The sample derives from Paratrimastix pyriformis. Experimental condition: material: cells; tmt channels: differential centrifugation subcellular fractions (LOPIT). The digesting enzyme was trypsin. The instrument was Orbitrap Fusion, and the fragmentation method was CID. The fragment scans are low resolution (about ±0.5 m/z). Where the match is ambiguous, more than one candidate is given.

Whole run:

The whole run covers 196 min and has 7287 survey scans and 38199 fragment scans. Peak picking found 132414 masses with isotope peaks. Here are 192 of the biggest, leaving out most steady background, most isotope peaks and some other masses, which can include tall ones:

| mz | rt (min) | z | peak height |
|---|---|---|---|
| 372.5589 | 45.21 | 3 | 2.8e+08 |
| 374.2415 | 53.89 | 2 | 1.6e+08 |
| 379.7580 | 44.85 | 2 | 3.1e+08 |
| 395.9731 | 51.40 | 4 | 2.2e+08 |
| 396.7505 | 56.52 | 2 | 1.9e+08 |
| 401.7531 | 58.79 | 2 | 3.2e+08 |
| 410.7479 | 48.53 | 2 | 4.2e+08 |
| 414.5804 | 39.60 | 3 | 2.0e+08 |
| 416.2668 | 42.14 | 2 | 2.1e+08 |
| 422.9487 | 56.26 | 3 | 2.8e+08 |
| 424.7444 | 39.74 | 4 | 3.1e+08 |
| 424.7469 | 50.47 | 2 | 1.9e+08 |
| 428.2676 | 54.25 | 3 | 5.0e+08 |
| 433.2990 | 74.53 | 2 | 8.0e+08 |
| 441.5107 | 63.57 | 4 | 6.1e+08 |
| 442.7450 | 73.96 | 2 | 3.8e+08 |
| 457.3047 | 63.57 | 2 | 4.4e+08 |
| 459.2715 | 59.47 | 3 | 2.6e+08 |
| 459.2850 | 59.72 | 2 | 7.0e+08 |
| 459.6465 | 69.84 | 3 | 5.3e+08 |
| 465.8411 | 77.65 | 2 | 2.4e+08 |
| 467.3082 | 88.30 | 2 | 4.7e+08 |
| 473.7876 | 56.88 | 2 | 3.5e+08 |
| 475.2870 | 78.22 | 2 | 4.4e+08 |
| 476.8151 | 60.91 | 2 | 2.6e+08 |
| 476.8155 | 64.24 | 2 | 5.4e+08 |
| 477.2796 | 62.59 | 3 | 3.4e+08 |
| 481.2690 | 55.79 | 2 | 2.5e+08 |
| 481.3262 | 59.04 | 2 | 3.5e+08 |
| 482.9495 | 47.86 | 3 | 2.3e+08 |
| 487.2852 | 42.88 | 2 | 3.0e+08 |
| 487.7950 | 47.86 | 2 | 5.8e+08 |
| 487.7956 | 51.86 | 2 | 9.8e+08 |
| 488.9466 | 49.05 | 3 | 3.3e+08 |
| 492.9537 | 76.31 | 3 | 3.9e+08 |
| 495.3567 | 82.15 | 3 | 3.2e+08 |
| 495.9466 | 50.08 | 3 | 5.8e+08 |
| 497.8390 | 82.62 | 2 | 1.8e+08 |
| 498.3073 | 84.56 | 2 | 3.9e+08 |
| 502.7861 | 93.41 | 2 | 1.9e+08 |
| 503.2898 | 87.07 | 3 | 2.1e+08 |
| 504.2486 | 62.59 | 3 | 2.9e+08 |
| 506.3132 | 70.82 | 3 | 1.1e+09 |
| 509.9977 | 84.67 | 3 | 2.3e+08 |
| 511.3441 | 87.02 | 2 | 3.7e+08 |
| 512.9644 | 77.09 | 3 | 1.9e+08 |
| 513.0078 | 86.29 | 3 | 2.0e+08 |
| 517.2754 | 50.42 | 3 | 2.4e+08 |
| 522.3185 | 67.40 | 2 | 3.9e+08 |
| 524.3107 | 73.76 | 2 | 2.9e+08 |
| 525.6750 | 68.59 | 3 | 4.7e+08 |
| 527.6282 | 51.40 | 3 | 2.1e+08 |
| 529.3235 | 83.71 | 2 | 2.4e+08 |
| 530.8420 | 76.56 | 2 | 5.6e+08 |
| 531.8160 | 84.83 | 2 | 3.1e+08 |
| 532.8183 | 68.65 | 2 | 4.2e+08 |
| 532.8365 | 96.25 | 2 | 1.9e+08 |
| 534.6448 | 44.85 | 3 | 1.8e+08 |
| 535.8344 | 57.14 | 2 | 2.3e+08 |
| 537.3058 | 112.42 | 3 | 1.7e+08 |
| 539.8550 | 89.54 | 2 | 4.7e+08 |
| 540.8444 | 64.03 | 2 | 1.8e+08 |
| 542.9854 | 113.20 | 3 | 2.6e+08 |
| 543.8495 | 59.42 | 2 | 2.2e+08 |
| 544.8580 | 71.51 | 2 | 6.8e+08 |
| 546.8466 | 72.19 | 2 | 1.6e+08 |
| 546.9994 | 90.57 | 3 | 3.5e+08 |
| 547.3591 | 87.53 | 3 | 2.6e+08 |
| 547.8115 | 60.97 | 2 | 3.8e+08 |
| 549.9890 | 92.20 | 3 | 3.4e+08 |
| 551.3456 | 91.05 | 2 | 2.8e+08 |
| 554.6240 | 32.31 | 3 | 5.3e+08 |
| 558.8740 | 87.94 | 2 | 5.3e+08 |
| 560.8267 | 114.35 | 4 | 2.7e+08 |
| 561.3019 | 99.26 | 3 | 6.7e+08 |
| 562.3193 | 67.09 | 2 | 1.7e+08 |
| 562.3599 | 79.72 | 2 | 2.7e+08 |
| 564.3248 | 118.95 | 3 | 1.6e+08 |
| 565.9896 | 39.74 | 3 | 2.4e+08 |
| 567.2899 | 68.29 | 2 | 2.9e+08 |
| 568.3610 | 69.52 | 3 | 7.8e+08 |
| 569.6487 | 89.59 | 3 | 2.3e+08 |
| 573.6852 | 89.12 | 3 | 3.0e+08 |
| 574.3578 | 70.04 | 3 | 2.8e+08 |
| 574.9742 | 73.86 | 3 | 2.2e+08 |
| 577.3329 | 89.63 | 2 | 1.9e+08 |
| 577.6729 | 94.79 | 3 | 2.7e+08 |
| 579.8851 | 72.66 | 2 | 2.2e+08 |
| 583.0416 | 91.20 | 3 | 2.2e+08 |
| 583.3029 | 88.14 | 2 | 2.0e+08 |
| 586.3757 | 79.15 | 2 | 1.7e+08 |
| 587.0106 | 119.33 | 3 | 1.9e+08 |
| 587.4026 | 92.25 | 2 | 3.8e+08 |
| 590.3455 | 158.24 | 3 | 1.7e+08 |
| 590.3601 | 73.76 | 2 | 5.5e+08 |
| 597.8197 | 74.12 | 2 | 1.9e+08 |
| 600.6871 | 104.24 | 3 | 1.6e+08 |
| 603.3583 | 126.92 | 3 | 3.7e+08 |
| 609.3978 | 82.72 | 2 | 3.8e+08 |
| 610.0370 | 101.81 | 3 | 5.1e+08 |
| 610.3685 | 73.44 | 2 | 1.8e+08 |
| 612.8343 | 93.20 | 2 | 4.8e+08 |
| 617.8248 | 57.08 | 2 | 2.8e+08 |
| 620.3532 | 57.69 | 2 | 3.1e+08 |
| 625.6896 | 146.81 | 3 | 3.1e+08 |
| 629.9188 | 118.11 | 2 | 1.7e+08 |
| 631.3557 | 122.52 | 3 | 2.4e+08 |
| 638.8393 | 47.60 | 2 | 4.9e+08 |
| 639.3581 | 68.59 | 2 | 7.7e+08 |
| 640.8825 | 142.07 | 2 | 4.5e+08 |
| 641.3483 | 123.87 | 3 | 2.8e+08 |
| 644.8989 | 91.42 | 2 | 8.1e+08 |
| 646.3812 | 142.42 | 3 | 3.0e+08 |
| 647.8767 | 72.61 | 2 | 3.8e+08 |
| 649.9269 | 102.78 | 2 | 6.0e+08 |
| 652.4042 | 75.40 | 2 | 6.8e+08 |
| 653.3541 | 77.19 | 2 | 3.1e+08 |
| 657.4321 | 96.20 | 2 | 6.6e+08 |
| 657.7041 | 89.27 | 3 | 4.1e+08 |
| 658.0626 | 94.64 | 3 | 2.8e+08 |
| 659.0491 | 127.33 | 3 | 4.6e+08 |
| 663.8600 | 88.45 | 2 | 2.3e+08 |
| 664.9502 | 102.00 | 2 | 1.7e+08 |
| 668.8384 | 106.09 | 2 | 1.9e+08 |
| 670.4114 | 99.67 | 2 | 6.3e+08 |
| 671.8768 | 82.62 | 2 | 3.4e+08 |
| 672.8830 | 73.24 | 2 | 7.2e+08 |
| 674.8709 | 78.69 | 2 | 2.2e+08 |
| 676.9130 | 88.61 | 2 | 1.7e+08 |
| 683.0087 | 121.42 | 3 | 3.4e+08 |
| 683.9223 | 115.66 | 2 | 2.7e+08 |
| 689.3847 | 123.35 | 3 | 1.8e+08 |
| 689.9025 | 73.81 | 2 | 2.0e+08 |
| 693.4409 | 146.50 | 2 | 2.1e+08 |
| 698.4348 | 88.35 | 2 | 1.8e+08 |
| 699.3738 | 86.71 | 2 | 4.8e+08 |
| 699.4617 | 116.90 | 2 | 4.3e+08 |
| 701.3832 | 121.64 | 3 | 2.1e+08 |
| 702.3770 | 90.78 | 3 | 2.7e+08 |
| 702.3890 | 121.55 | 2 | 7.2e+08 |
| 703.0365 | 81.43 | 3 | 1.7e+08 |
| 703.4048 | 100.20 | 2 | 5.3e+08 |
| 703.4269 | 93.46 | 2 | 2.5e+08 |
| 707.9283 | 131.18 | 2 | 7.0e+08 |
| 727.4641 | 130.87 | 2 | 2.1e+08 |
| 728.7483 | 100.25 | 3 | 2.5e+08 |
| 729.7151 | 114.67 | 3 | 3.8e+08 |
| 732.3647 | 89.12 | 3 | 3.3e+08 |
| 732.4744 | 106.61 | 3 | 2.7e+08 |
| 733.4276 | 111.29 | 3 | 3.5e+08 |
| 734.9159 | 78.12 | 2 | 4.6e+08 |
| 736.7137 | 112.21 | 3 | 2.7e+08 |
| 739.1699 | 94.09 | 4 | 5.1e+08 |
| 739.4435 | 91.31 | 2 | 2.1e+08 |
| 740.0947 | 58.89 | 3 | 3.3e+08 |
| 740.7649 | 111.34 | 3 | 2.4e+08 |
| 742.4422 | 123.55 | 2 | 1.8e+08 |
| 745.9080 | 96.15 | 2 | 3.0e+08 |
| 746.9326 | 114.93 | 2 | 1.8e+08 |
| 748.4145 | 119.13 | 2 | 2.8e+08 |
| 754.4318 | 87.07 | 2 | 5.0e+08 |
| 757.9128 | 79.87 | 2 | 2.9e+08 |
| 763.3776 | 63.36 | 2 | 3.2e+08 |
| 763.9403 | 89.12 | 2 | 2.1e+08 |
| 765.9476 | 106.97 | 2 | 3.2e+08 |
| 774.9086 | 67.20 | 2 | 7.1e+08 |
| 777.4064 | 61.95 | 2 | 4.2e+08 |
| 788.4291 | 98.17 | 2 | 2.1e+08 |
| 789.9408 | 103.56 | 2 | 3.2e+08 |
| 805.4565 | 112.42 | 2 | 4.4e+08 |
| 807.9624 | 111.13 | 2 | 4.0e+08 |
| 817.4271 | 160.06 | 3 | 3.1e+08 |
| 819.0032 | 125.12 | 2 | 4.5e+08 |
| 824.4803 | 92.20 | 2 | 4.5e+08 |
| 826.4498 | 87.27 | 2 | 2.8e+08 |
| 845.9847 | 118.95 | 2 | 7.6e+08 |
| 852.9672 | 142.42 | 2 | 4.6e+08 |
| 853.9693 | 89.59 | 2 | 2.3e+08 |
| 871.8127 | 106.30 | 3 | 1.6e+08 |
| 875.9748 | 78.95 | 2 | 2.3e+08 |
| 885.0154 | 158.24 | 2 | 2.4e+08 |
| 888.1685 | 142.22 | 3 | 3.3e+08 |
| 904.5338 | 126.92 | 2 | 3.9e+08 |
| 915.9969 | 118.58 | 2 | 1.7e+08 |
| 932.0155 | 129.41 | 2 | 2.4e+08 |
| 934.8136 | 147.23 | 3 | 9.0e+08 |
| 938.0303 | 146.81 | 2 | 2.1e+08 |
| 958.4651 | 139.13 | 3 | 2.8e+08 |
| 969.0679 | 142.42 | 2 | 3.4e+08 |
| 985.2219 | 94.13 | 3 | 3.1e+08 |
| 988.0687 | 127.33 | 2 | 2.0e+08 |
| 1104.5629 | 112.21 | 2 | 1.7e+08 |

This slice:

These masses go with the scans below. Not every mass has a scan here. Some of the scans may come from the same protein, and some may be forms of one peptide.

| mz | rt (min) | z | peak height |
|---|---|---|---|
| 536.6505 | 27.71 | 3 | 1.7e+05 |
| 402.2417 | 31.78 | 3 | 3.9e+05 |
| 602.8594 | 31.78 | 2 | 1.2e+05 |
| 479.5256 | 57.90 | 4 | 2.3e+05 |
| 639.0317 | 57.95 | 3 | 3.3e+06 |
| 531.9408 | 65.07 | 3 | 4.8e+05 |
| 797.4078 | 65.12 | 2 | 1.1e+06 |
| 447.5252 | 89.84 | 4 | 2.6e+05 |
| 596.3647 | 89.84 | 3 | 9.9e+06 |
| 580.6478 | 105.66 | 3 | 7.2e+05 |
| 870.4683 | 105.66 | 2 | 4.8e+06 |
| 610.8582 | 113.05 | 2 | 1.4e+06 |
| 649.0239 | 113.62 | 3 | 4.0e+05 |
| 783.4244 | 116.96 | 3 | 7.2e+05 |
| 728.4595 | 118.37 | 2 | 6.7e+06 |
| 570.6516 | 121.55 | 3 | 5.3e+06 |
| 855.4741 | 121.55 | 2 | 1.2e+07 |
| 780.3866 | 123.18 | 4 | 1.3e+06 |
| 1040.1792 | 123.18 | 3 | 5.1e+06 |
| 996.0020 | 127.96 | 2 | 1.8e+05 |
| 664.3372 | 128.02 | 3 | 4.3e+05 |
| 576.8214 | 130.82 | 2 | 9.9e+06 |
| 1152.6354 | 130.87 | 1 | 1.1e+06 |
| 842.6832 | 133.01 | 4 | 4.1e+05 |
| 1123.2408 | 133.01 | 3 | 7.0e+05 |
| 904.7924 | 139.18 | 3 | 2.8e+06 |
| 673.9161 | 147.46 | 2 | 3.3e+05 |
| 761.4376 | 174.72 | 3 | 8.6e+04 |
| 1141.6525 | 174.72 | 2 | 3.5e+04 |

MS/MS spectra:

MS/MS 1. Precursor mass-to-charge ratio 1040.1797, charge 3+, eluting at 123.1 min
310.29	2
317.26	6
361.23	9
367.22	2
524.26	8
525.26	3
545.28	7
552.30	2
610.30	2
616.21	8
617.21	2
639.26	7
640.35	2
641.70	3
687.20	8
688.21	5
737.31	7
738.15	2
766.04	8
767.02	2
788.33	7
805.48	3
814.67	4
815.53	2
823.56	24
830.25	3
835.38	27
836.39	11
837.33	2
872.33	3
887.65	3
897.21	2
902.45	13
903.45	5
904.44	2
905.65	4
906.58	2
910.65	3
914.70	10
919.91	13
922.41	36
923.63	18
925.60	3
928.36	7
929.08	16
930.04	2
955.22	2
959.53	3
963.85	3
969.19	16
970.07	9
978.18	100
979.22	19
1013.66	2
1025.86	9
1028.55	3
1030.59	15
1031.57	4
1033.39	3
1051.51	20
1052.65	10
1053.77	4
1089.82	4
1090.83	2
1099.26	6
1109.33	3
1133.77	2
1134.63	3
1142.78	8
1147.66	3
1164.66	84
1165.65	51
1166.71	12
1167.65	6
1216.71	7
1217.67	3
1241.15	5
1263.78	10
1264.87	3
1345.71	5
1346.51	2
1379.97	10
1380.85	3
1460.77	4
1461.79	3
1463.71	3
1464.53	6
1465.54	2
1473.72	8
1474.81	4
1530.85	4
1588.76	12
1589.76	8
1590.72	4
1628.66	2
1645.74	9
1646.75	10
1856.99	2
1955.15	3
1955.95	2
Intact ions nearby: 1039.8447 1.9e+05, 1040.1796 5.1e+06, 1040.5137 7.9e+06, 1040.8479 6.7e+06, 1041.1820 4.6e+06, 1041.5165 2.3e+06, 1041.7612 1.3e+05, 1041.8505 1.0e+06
Top hit: [+229.1629]-SPMAATNGAGEEDQGPLVIESPVDYSVR
Estimated confidence: confident, 99%
From: CUB domain-containing protein (PAPYR_7370, A0ABQ8UIV4)
Ion assignments:
- 361.23: y3
- 524.26: y4
- 639.26: y5
- 835.38: y7
- 922.41: y8
- 1051.51: y9
- 1164.66: y10
- 1263.78: y11
- 1473.72: y13
- 1530.85: y14
- 766.04: y14++
- 887.65: y16++
- 317.26: b1
- 545.28: b3
- 616.21: b4
- 788.33: b6
- 902.45: b7
- 959.53: b8
- 1030.59: b9
- 1345.71: b12
- 1460.77: b13
- 1588.76: b14
- 1645.74: b15
- 823.56: b15++
- 978.18: b18++
- 1379.97: b25++
- 1147.66: y10-NH3
- 969.19: b18-H2O++
- 1463.71: b27-H2O++
- 919.91: b17-H2O++ or b17-NH3++
- 525.26: y4 M+1
- 617.21: b4 M+1
- 640.35: y5 M+1
- 836.39: y7 M+1
- 903.45: b7 M+1
- 1031.57: b9 M+1
- 1052.65: y9 M+1
- 1165.65: y10 M+1
- 1264.87: y11 M+1
- 1346.51: b12 M+1
- 1461.79: b13 M+1
- 1474.81: y13 M+1
- 1589.76: b14 M+1
- 1646.75: b15 M+1

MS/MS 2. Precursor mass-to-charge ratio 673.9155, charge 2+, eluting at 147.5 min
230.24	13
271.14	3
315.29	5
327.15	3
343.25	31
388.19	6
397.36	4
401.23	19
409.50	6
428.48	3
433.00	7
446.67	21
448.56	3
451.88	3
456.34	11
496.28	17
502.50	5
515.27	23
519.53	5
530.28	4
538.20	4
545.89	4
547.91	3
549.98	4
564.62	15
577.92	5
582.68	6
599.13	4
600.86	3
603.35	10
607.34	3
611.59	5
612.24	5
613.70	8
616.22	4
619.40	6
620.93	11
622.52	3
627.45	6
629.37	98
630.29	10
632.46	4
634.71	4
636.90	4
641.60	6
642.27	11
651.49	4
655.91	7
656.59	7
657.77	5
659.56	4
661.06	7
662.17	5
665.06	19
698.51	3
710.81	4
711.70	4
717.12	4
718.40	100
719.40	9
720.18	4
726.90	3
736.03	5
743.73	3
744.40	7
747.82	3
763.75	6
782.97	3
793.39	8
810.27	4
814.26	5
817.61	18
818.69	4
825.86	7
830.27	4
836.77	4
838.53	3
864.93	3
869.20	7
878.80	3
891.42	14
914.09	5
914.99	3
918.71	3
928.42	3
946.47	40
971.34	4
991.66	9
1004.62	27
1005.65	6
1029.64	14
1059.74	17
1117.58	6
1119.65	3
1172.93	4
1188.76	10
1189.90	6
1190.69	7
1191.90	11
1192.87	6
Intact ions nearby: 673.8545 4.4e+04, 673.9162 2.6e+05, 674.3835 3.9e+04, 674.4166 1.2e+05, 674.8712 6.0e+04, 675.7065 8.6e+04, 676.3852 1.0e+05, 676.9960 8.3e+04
Top hit: [+229.1629]-LIFDVELLR
Estimated confidence: confident, 99%
From: peptidylprolyl isomerase (PAPYR_9956, A0ABQ8UB83)
Ion assignments:
- 401.23: y3
- 530.28: y4
- 629.37: y5
- 744.40: y6
- 891.42: y7
- 1004.62: y8
- 343.25: b1
- 456.34: b2
- 603.35: b3
- 718.40: b4
- 817.61: b5
- 946.47: b6
- 1059.74: b7
- 271.14: y2-NH3
- 928.42: b6-H2O
- 665.06: prec-H2O++
- 630.29: y5 M+1
- 719.40: b4 M+1
- 818.69: b5 M+1
- 1005.65: y8 M+1

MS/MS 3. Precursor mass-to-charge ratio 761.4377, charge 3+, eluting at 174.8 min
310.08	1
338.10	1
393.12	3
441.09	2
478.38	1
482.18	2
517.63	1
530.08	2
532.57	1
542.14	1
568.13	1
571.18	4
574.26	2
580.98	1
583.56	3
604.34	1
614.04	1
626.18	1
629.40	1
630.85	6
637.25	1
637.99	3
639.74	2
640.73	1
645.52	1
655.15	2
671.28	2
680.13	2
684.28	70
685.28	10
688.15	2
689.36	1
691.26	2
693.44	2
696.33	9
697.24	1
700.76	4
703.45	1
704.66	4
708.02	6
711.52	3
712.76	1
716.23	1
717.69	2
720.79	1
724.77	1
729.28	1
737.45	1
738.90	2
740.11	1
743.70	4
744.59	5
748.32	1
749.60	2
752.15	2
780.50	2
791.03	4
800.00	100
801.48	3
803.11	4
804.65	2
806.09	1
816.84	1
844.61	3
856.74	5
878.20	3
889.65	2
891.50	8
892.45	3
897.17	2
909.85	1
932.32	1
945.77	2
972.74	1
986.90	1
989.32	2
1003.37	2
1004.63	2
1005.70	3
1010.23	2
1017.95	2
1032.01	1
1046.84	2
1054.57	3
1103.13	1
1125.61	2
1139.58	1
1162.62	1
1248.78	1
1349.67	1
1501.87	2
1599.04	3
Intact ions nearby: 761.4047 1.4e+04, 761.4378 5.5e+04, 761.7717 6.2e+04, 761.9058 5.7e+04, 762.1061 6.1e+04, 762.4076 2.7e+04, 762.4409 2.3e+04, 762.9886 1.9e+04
Top hit: [+229.1629]-GAGGVIPPN[+0.9840]ATLIFDVELLR
Estimated confidence: probable, 95%
From: peptidylprolyl isomerase (PAPYR_9956, A0ABQ8UB83)
Ion assignments:
- 891.50: y7
- 1004.63: y8
- 800.00: y14++
- 856.74: y15++
- 571.18: b5
- 684.28: b6
- 583.56: b11++
- 696.33: b13++
- 1054.57: b19++
- 791.03: y14-H2O++
- 630.85: b12-H2O++
- 685.28: b6 M+1
- 892.45: y7 M+1

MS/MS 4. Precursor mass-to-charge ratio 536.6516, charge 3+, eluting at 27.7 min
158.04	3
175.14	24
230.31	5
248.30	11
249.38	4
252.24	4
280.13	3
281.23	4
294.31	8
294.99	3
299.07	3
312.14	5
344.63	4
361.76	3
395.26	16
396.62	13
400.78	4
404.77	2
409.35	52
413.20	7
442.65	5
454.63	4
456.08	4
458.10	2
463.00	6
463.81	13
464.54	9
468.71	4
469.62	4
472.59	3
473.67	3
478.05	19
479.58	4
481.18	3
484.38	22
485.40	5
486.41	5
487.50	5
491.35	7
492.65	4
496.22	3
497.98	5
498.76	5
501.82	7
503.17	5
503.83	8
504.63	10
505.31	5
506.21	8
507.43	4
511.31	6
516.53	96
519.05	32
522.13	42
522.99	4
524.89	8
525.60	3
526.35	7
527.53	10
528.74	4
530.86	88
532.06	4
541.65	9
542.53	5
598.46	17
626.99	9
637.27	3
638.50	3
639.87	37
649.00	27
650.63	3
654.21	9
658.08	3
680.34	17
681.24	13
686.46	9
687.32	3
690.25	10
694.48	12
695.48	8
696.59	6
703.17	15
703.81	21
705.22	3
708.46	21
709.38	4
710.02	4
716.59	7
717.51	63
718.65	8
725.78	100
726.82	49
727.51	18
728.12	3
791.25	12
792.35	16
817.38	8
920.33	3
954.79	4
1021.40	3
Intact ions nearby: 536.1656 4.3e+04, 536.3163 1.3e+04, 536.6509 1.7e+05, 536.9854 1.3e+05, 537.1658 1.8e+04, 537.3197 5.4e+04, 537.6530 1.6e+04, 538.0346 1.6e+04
Top hit: [+229.1629]-K[+229.1629]TEHQLTHR
Estimated confidence: confident, 99%
From: Cilia- and flagella-associated protein 263 (PAPYR_10045, A0ABQ8UE12)
Ion assignments:
- 175.14: y1
- 312.14: y2
- 413.20: y3
- 526.35: y4
- 654.21: y5
- 791.25: y6
- 396.62: y6++
- 920.33: y7
- 1021.40: y8
- 511.31: y8++
- 817.38: b3
- 409.35: b3++
- 478.05: b4++
- 541.65: b5++
- 598.46: b6++
- 649.00: b7++
- 717.51: b8++
- 395.26: y3-H2O
- 639.87: b7-H2O++
- 708.46: b8-H2O++
- 294.31: b1++ or y2-H2O
- 530.86: prec-H2O+++

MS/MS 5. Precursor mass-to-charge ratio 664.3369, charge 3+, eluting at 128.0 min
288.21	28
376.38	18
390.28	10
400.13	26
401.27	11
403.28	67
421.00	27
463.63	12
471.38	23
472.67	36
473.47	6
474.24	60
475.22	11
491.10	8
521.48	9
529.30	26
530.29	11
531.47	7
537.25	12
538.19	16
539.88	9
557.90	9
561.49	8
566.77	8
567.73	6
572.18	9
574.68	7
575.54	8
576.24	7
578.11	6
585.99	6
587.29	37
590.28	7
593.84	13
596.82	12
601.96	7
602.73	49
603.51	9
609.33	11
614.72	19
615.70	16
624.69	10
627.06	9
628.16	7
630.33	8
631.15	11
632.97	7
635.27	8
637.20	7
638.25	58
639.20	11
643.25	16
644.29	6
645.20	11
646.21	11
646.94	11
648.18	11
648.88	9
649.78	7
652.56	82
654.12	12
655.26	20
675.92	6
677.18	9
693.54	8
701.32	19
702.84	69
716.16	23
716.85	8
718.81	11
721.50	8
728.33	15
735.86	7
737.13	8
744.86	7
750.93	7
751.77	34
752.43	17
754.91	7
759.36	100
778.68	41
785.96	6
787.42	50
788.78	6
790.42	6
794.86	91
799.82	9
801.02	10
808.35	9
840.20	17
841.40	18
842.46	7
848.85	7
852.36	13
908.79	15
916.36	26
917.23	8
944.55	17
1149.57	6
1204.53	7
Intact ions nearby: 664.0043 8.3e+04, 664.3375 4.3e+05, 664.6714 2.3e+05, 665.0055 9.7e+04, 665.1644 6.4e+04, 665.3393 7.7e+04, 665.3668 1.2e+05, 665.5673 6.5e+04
Top hit: [+229.1629]-GQAEIDTMEAEIADLR
Estimated confidence: confident, 99%
From: Cilia- and flagella-associated protein 263 (PAPYR_10045, A0ABQ8UE12)
Ion assignments:
- 288.21: y2
- 403.28: y3
- 474.24: y4
- 587.29: y5
- 787.42: y7
- 916.36: y8
- 574.68: y10++
- 788.78: y14++
- 728.33: b5
- 944.55: b7
- 538.19: b8++
- 1204.53: b9
- 602.73: b9++
- 638.25: b10++
- 702.84: b11++
- 759.36: b12++
- 794.86: b13++
- 852.36: b14++
- 529.30: b8-H2O++
- 593.84: b9-H2O++
- 785.96: b13-H2O++
- 475.22: y4 M+1
- 917.23: y8 M+1

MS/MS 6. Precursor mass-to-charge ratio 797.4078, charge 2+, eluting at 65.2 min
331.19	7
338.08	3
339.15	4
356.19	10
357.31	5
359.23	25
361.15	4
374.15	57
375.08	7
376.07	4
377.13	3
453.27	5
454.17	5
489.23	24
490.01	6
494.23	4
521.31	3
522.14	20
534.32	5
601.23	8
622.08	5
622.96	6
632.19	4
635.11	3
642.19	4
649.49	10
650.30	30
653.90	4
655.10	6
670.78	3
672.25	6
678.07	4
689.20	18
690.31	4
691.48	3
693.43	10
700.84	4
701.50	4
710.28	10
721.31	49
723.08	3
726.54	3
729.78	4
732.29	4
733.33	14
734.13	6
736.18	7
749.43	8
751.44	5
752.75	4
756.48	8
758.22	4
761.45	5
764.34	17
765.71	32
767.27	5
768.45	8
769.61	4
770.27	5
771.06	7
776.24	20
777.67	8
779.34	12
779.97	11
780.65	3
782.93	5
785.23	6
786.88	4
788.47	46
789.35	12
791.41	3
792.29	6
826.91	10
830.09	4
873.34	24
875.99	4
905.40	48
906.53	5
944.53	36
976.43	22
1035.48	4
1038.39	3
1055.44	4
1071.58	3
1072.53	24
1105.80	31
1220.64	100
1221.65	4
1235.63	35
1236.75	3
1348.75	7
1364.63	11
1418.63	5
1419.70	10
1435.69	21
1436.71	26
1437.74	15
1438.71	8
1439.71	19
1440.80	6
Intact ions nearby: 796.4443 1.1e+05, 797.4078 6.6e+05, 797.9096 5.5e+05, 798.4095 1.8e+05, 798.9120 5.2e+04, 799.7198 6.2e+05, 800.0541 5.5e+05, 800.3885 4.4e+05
Top hit: [+229.1629]-EYQAALAEDQAR
Estimated confidence: confident, 99%
From: FAS-associated factor 2 (PAPYR_3303, A0ABQ8UQT1)
Ion assignments:
- 374.15: y3
- 489.23: y4
- 689.20: y6
- 873.34: y8
- 944.53: y9
- 1072.53: y10
- 1235.63: y11
- 359.23: b1
- 522.14: b2
- 650.30: b3
- 721.31: b4
- 792.29: b5
- 905.40: b6
- 976.43: b7
- 1105.80: b8
- 1220.64: b9
- 1348.75: b10
- 1419.70: b11
- 356.19: y3-H2O
- 601.23: y5-NH3
- 672.25: y6-NH3
- 1055.44: y10-NH3
- 632.19: b3-H2O
- 331.19: a1
- 494.23: a2
- 693.43: a4
- 764.34: a5
- 788.47: prec-H2O++
- 375.08: y3 M+1
- 690.31: y6 M+1
- 906.53: b6 M+1
- 1221.65: b9 M+1
- 1236.75: y11 M+1

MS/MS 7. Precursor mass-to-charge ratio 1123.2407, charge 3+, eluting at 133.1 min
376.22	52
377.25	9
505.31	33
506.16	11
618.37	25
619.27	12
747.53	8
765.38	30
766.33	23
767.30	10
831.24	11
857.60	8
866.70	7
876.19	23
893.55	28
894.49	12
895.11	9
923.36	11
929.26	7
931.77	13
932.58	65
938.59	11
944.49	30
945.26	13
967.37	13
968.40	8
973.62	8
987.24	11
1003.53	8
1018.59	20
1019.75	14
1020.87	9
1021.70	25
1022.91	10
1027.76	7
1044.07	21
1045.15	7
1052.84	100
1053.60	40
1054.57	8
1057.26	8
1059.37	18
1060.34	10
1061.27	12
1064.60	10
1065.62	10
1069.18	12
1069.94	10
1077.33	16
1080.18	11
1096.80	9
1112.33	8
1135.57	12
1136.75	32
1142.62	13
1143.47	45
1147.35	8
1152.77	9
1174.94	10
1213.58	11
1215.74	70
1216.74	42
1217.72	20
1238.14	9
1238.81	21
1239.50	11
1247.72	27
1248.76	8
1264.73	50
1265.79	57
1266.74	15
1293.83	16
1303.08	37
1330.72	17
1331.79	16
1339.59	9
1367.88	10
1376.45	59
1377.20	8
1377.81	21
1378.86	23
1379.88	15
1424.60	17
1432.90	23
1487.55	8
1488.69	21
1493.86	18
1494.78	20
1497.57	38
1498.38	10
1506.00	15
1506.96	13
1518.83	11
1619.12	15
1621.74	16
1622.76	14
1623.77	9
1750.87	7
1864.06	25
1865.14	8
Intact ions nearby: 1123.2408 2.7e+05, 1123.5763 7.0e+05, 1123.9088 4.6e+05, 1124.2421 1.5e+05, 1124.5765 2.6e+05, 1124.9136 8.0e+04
Top hit: [+229.1629]-QDAGETLDGVDYQQLQIENQQFLEK[+229.1629]
Estimated confidence: confident, 99%
From: Cilia- and flagella-associated protein 263 (PAPYR_10045, A0ABQ8UE12)
Ion assignments:
- 376.22: y1
- 505.31: y2
- 618.37: y3
- 765.38: y4
- 893.55: y5
- 1021.70: y6
- 1135.57: y7
- 1264.73: y8
- 1377.81: y9
- 1619.12: y11
- 1077.33: y15++
- 831.24: b6
- 944.49: b7
- 1059.37: b8
- 1215.74: b10
- 1330.72: b11
- 1493.86: b12
- 1621.74: b13
- 1052.84: b17++
- 1238.14: b20++
- 1003.53: y6-H2O
- 1247.72: y8-NH3
- 929.26: y13-H2O++
- 866.70: b14-H2O++
- 747.53: b12++ or y4-H2O
- 1506.00: y24++ or y10
- 377.25: y1 M+1
- 506.16: y2 M+1
- 619.27: y3 M+1
- 894.49: y5 M+1
- 1060.34: b8 M+1
- 1216.74: b10 M+1
- 1248.76: y8-NH3 M+1
- 1331.79: b11 M+1
- 1378.86: y9 M+1
- 1494.78: b12 M+1
- 1622.76: b13 M+1

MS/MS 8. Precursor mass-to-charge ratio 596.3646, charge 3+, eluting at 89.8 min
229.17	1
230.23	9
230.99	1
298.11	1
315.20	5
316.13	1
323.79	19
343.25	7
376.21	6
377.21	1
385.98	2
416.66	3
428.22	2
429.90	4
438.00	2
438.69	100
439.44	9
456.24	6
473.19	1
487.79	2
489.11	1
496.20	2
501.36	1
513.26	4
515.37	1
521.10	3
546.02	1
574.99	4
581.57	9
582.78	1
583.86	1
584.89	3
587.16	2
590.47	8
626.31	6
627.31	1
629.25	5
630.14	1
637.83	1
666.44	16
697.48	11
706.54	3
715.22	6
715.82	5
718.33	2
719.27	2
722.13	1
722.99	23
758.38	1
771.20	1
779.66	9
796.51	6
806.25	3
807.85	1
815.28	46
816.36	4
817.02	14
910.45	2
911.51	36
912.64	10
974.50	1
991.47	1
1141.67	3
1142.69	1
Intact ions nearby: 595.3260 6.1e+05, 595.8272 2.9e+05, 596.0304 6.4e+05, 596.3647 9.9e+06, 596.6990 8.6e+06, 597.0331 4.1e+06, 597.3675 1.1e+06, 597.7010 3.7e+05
Top hit: [+229.1629]-LIGLAVDTENRK[+229.1629]
Estimated confidence: confident, 99%
From: CUB domain-containing protein (PAPYR_7370, A0ABQ8UIV4)
Ion assignments:
- 376.21: y1
- 323.79: y3++
- 438.69: y5++
- 991.47: y6
- 581.57: y8++
- 666.44: y10++
- 722.99: y11++
- 343.25: b1
- 456.24: b2
- 513.26: b3
- 626.31: b4
- 796.51: b6
- 911.51: b7
- 1141.67: b9
- 706.54: b11++
- 315.20: a1
- 697.48: b5 or b11-H2O++
- 590.47: prec-H2O+++
- 377.21: y1 M+1
- 627.31: b4 M+1
- 912.64: b7 M+1
- 1142.69: b9 M+1

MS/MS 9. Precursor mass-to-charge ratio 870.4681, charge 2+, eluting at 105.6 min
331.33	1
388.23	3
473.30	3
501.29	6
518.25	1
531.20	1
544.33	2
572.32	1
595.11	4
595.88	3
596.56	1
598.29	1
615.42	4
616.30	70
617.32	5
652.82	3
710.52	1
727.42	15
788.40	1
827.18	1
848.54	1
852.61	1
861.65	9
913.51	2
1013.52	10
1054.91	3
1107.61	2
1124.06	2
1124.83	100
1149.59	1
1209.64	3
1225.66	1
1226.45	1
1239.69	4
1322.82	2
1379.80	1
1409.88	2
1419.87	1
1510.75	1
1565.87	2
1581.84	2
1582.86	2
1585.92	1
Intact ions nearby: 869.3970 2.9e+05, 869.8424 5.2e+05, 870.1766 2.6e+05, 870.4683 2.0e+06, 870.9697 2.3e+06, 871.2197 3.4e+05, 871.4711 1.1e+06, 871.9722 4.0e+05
Top hit: [+229.1629]-TGIDPNGEPVIGWR
Estimated confidence: confident, 99%
From: CUB domain-containing protein (PAPYR_7370, A0ABQ8UIV4)
Ion assignments:
- 727.42: y6
- 1124.83: y10
- 1239.69: y11
- 1409.88: y13
- 388.23: b2
- 501.29: b3
- 616.30: b4
- 1013.52: b8
- 1209.64: b10
- 1322.82: b11
- 1565.87: b13
- 473.30: a3
- 861.65: prec-H2O++
- 617.32: b4 M+1

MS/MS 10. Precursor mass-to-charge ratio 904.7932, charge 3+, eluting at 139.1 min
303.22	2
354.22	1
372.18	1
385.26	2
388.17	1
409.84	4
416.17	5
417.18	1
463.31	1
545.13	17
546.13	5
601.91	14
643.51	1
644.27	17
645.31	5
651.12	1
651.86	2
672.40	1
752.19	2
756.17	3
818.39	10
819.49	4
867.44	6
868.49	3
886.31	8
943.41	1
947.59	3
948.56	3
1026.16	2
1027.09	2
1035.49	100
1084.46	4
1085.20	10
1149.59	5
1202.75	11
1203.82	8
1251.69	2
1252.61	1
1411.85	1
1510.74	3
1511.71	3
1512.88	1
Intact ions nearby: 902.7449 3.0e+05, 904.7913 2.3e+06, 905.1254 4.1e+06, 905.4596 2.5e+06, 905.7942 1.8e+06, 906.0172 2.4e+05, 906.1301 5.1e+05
Top hit: [+42.0106]-MEIEVPSNPSTAIVPSAEPGNSSK[+229.1629]
Estimated confidence: probable, 90%
From: Pre-mRNA-splicing factor cwf17 (PAPYR_1948, A0ABQ8UST0)
Ion assignments:
- 463.31: y2
- 818.39: y6
- 409.84: y6++
- 947.59: y7
- 1202.75: y10
- 601.91: y10++
- 886.31: y16++
- 1035.49: y19++
- 1084.46: y20++
- 1149.59: y21++
- 303.22: b2
- 416.17: b3
- 545.13: b4
- 644.27: b5
- 1510.74: b14
- 756.17: b14++
- 1026.16: y19-H2O++
- 417.18: b3 M+1
- 546.13: b4 M+1
- 645.31: b5 M+1
- 819.49: y6 M+1
- 1203.82: y10 M+1

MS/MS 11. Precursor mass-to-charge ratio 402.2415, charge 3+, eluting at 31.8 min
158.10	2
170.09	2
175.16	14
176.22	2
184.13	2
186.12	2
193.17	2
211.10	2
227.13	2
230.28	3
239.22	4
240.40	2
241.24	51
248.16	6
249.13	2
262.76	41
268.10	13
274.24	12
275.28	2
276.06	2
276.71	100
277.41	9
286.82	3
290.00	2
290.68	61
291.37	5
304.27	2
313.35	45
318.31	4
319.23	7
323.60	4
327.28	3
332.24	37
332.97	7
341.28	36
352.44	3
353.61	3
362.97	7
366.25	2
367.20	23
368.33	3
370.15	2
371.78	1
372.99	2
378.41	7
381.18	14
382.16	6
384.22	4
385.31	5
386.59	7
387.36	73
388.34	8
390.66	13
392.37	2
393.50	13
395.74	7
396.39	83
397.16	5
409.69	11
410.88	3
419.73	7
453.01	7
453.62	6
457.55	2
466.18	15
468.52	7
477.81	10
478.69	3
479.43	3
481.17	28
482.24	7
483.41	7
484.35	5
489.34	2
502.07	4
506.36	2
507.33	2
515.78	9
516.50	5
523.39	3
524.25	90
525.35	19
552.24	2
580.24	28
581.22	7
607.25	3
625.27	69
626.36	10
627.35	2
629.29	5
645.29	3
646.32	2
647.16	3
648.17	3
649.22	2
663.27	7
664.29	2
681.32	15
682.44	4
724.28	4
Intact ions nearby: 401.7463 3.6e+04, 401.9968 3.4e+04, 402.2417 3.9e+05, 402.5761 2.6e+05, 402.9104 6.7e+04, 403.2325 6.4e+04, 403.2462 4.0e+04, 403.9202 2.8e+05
Top hit: [+229.1629]-HNVTHLVR
Estimated confidence: confident, 99%
From: Uncharacterized protein (PAPYR_3951, A0ABQ8UM56)
Ion assignments:
- 175.16: y1
- 387.36: y3
- 524.25: y4
- 262.76: y4++
- 625.27: y5
- 313.35: y5++
- 367.20: b1
- 481.17: b2
- 241.24: b2++
- 580.24: b3
- 290.68: b3++
- 681.32: b4
- 341.28: b4++
- 409.69: b5++
- 466.18: b6++
- 515.78: b7++
- 332.24: b4-H2O++
- 396.39: prec-H2O+++
- 368.33: b1 M+1
- 388.34: y3 M+1
- 482.24: b2 M+1
- 525.35: y4 M+1
- 581.22: b3 M+1
- 626.36: y5 M+1
- 682.44: b4 M+1

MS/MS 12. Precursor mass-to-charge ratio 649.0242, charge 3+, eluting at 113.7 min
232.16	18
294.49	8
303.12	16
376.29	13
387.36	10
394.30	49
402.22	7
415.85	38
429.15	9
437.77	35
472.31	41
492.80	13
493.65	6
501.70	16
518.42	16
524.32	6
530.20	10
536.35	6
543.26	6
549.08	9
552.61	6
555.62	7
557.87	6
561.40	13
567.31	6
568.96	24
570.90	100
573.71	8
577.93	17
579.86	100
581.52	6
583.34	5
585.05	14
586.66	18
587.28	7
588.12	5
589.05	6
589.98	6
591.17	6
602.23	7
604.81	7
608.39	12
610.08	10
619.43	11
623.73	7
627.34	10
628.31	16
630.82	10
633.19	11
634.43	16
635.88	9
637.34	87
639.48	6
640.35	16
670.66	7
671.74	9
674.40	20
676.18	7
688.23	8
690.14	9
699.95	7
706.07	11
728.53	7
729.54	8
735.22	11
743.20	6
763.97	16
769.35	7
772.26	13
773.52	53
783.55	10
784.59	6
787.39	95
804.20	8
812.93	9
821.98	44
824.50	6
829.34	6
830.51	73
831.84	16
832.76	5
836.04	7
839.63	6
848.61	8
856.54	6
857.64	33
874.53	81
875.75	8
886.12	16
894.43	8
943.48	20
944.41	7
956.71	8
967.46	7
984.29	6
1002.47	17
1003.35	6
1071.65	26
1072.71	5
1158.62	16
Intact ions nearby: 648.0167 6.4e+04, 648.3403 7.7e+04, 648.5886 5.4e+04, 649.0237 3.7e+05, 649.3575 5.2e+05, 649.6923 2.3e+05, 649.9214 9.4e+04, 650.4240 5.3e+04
Top hit: [+229.1629]-VMTIVGLQSPC[+57.0215]QVAGR
Estimated confidence: confident, 99%
From: CUB domain-containing protein (PAPYR_7370, A0ABQ8UIV4)
Ion assignments:
- 232.16: y2
- 303.12: y3
- 402.22: y4
- 530.20: y5
- 787.39: y7
- 394.30: y7++
- 874.53: y8
- 437.77: y8++
- 1002.47: y9
- 501.70: y9++
- 586.66: y11++
- 561.40: b3
- 674.40: b4
- 773.52: b5
- 830.51: b6
- 415.85: b6++
- 943.48: b7
- 472.31: b7++
- 1071.65: b8
- 536.35: b8++
- 1158.62: b9
- 579.86: b9++
- 821.98: b13++
- 857.64: b14++
- 886.12: b15++
- 769.35: y7-H2O
- 577.93: y11-H2O++
- 627.34: y12-H2O++
- 570.90: b9-H2O++
- 619.43: b10-H2O++
- 812.93: b13-H2O++
- 944.41: b7 M+1
- 1003.35: y9 M+1
- 1072.71: b8 M+1

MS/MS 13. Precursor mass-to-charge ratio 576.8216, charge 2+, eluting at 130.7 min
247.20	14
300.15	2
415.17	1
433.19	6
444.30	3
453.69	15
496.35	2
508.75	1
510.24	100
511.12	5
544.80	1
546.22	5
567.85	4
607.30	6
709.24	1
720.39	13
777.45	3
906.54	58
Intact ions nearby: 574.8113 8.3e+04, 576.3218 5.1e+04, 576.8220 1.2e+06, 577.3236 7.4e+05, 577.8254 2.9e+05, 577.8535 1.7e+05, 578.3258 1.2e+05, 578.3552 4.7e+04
Top hit: [+229.1629]-TLYLGELD
Estimated confidence: confident, 99%
From: Pre-mRNA-splicing factor cwf17 (PAPYR_1948, A0ABQ8UST0)
Ion assignments:
- 247.20: y2
- 433.19: y4
- 546.22: y5
- 444.30: b2
- 607.30: b3
- 720.39: b4
- 777.45: b5
- 906.54: b6
- 415.17: y4-H2O
- 567.85: prec-H2O++

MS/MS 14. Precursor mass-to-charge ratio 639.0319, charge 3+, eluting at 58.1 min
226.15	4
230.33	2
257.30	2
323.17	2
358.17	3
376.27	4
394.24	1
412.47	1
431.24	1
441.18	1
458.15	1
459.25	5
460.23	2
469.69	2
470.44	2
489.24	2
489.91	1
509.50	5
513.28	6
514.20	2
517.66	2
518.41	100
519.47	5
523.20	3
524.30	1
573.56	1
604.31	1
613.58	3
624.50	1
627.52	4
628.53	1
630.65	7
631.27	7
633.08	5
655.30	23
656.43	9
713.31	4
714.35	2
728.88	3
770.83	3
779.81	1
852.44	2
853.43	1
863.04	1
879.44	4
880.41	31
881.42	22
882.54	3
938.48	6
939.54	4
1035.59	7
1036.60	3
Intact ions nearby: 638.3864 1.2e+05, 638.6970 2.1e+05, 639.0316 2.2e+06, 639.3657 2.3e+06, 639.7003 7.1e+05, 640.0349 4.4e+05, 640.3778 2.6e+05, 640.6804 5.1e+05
Top hit: [+229.1629]-QTPVPQPPQAEHK[+229.1629]
Estimated confidence: confident, 99%
From: CUB domain-containing protein (PAPYR_7370, A0ABQ8UIV4)
Ion assignments:
- 376.27: y1
- 513.28: y2
- 713.31: y4
- 938.48: y6
- 469.69: y6++
- 1035.59: y7
- 518.41: y7++
- 631.27: y9++
- 728.88: y11++
- 459.25: b2
- 655.30: b4
- 880.41: b6
- 460.23: b2 M+1
- 514.20: y2 M+1
- 656.43: b4 M+1
- 714.35: y4 M+1
- 881.42: b6 M+1
- 939.54: y6 M+1
- 1036.60: y7 M+1

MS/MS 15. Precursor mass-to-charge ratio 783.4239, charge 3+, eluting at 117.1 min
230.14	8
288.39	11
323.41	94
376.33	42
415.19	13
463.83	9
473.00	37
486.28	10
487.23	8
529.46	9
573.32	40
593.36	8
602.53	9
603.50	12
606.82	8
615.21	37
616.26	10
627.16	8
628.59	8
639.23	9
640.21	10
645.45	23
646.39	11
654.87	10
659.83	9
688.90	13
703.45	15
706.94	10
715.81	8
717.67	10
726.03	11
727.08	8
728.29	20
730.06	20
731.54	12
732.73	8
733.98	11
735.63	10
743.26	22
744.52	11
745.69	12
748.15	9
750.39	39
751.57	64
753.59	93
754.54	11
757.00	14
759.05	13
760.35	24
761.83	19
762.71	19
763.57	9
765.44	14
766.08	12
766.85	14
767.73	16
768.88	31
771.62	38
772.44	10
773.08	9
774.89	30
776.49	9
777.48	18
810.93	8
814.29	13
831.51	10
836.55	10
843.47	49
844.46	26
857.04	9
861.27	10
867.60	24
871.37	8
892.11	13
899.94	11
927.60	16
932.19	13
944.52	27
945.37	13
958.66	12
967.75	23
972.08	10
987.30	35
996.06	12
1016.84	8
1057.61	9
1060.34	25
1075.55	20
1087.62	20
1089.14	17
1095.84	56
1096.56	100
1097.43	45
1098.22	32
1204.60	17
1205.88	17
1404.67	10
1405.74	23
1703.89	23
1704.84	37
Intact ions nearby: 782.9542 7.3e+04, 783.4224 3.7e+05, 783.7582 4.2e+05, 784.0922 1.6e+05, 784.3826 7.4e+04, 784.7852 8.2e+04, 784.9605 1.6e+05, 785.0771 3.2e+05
Relative to scan 5, this peptide measures about 357.26 Da heavier. Shared peaks include scan 5's b5 and b9. Moved by the same mass, divided by the ion's charge: scan 5's y2 to 645.45 (y3 here), y3 to 760.35 (y4 here), y4 to 831.51 (y5 here), y10++ to 753.59 (y11++ here), y14++ to 967.75 (y15++ here).
Top hit: [+229.1629]-GQAEIDTMEAEIADLRK[+229.1629]
Estimated confidence: confident, 99%
From: Cilia- and flagella-associated protein 263 (PAPYR_10045, A0ABQ8UE12)
Ion assignments:
- 376.33: y1
- 645.45: y3
- 323.41: y3++
- 760.35: y4
- 831.51: y5
- 573.32: y8++
- 753.59: y11++
- 810.93: y12++
- 867.60: y13++
- 932.19: y14++
- 967.75: y15++
- 415.19: b2
- 486.28: b3
- 615.21: b4
- 728.29: b5
- 843.47: b6
- 1075.55: b8
- 1204.60: b9
- 1703.89: b14
- 987.30: b16++
- 529.46: b8-H2O++
- 750.39: b12-H2O++
- 899.94: b15-H2O++
- 473.00: y6++ or b7++
- 944.52: y6 or b7
- 1404.67: b11 or y10
- 777.48: prec-H2O+++
- 616.26: b4 M+1
- 646.39: y3 M+1
- 844.46: b6 M+1

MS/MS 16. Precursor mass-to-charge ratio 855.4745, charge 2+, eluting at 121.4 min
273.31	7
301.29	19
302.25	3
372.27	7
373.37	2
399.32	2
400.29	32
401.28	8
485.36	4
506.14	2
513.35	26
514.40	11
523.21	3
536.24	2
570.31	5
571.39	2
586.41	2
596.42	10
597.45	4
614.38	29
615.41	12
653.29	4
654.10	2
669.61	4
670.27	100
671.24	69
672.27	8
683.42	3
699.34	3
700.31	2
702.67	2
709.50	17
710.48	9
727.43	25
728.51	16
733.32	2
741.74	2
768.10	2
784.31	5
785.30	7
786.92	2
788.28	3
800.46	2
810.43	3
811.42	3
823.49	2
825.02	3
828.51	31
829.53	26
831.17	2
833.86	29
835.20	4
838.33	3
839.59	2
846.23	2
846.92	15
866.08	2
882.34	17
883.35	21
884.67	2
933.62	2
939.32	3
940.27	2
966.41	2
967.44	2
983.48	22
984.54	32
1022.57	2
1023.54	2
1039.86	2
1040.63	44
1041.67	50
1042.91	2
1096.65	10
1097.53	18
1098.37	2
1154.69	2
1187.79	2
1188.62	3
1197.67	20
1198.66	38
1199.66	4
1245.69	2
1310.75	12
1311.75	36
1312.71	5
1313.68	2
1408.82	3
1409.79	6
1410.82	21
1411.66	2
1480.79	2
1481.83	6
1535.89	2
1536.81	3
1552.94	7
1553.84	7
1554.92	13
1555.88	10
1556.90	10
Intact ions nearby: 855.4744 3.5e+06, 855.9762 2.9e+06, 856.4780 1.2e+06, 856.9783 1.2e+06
Top hit: [+229.1629]-AVLTITPDFGYGAR
Estimated confidence: confident, 99%
From: peptidylprolyl isomerase (PAPYR_9956, A0ABQ8UB83)
Ion assignments:
- 523.21: y5
- 670.27: y6
- 785.30: y7
- 882.34: y8
- 983.48: y9
- 1096.65: y10
- 1197.67: y11
- 1310.75: y12
- 1409.79: y13
- 301.29: b1
- 400.29: b2
- 513.35: b3
- 614.38: b4
- 727.43: b5
- 828.51: b6
- 1040.63: b8
- 653.29: y6-NH3
- 966.41: y9-NH3
- 596.42: b4-H2O
- 709.50: b5-H2O
- 810.43: b6-H2O
- 1022.57: b8-H2O
- 1023.54: b8-NH3
- 273.31: a1
- 372.27: a2
- 485.36: a3
- 401.28: b2 M+1
- 514.40: b3 M+1
- 597.45: b4-H2O M+1
- 615.41: b4 M+1
- 654.10: y6-NH3 M+1
- 710.48: b5-H2O M+1
- 967.44: y9-NH3 M+1

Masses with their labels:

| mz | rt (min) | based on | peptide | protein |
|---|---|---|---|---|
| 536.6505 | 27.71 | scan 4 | [+229.1629]-K[+229.1629]TEHQLTHR | Cilia- and flagella-associated protein 263 (A0ABQ8UE12) |
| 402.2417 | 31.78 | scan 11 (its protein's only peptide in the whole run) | [+229.1629]-HNVTHLVR | Uncharacterized protein (A0ABQ8UM56) (rests on one peptide) |
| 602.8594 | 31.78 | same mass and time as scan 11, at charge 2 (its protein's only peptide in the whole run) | [+229.1629]-HNVTHLVR | Uncharacterized protein (A0ABQ8UM56) (rests on one peptide) |
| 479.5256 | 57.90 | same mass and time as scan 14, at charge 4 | [+229.1629]-QTPVPQPPQAEHK[+229.1629] | CUB domain-containing protein (A0ABQ8UIV4) |
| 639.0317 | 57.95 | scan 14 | [+229.1629]-QTPVPQPPQAEHK[+229.1629] | CUB domain-containing protein (A0ABQ8UIV4) |
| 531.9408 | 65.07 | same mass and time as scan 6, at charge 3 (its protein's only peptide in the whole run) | [+229.1629]-EYQAALAEDQAR | FAS-associated factor 2 (A0ABQ8UQT1) (rests on one peptide) |
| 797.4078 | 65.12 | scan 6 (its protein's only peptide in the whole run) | [+229.1629]-EYQAALAEDQAR | FAS-associated factor 2 (A0ABQ8UQT1) (rests on one peptide) |
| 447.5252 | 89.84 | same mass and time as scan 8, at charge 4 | [+229.1629]-LIGLAVDTENRK[+229.1629] | CUB domain-containing protein (A0ABQ8UIV4) |
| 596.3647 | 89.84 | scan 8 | [+229.1629]-LIGLAVDTENRK[+229.1629] | CUB domain-containing protein (A0ABQ8UIV4) |
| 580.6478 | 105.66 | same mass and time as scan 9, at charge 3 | [+229.1629]-TGIDPNGEPVIGWR | CUB domain-containing protein (A0ABQ8UIV4) |
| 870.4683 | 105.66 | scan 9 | [+229.1629]-TGIDPNGEPVIGWR | CUB domain-containing protein (A0ABQ8UIV4) |
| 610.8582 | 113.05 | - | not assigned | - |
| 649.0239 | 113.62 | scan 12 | [+229.1629]-VMTIVGLQSPC[+57.0215]QVAGR | CUB domain-containing protein (A0ABQ8UIV4) |
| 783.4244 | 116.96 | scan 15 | [+229.1629]-GQAEIDTMEAEIADLRK[+229.1629] | Cilia- and flagella-associated protein 263 (A0ABQ8UE12) |
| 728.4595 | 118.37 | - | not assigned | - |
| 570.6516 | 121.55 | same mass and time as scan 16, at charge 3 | [+229.1629]-AVLTITPDFGYGAR | peptidylprolyl isomerase (A0ABQ8UB83) |
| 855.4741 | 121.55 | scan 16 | [+229.1629]-AVLTITPDFGYGAR | peptidylprolyl isomerase (A0ABQ8UB83) |
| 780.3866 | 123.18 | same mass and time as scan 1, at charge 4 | [+229.1629]-SPMAATNGAGEEDQGPLVIESPVDYSVR | CUB domain-containing protein (A0ABQ8UIV4) |
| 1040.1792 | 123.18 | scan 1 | [+229.1629]-SPMAATNGAGEEDQGPLVIESPVDYSVR | CUB domain-containing protein (A0ABQ8UIV4) |
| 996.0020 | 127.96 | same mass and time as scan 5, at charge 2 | [+229.1629]-GQAEIDTMEAEIADLR | Cilia- and flagella-associated protein 263 (A0ABQ8UE12) |
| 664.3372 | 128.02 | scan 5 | [+229.1629]-GQAEIDTMEAEIADLR | Cilia- and flagella-associated protein 263 (A0ABQ8UE12) |
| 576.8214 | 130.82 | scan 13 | [+229.1629]-TLYLGELD | Pre-mRNA-splicing factor cwf17 (A0ABQ8UST0) |
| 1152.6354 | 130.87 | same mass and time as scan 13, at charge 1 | [+229.1629]-TLYLGELD | Pre-mRNA-splicing factor cwf17 (A0ABQ8UST0) |
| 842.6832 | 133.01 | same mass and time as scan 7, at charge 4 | [+229.1629]-QDAGETLDGVDYQQLQIENQQFLEK[+229.1629] | Cilia- and flagella-associated protein 263 (A0ABQ8UE12) |
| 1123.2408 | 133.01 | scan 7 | [+229.1629]-QDAGETLDGVDYQQLQIENQQFLEK[+229.1629] | Cilia- and flagella-associated protein 263 (A0ABQ8UE12) |
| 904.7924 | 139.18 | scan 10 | [+42.0106]-MEIEVPSNPSTAIVPSAEPGNSSK[+229.1629] | Pre-mRNA-splicing factor cwf17 (A0ABQ8UST0) |
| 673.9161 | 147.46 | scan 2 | [+229.1629]-LIFDVELLR | peptidylprolyl isomerase (A0ABQ8UB83) |
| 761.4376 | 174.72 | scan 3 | [+229.1629]-GAGGVIPPN[+0.9840]ATLIFDVELLR | peptidylprolyl isomerase (A0ABQ8UB83) |
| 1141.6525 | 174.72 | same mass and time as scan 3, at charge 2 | [+229.1629]-GAGGVIPPN[+0.9840]ATLIFDVELLR | peptidylprolyl isomerase (A0ABQ8UB83) |

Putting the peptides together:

- Scans 1, 8, 9, 12 and 14: 5 peptides of CUB domain-containing protein (PAPYR_7370, A0ABQ8UIV4). These scans cover residues 336-347, 659-672, 772-787, 983-1010 and 1080-1092 of its 1094 residues.
- Scans 2, 3 and 16: 3 peptides of peptidylprolyl isomerase (PAPYR_9956, A0ABQ8UB83). These scans cover residues 72-105 of its 107 residues.
- Scans 4, 5, 7 and 15: 4 peptides of Cilia- and flagella-associated protein 263 (PAPYR_10045, A0ABQ8UE12). These scans cover residues 95-111 and 168-201 of its 347 residues.
- Scans 10 and 13: 2 peptides of Pre-mRNA-splicing factor cwf17 (PAPYR_1948, A0ABQ8UST0). These scans cover residues 1-24 and 353-360 of its 360 residues.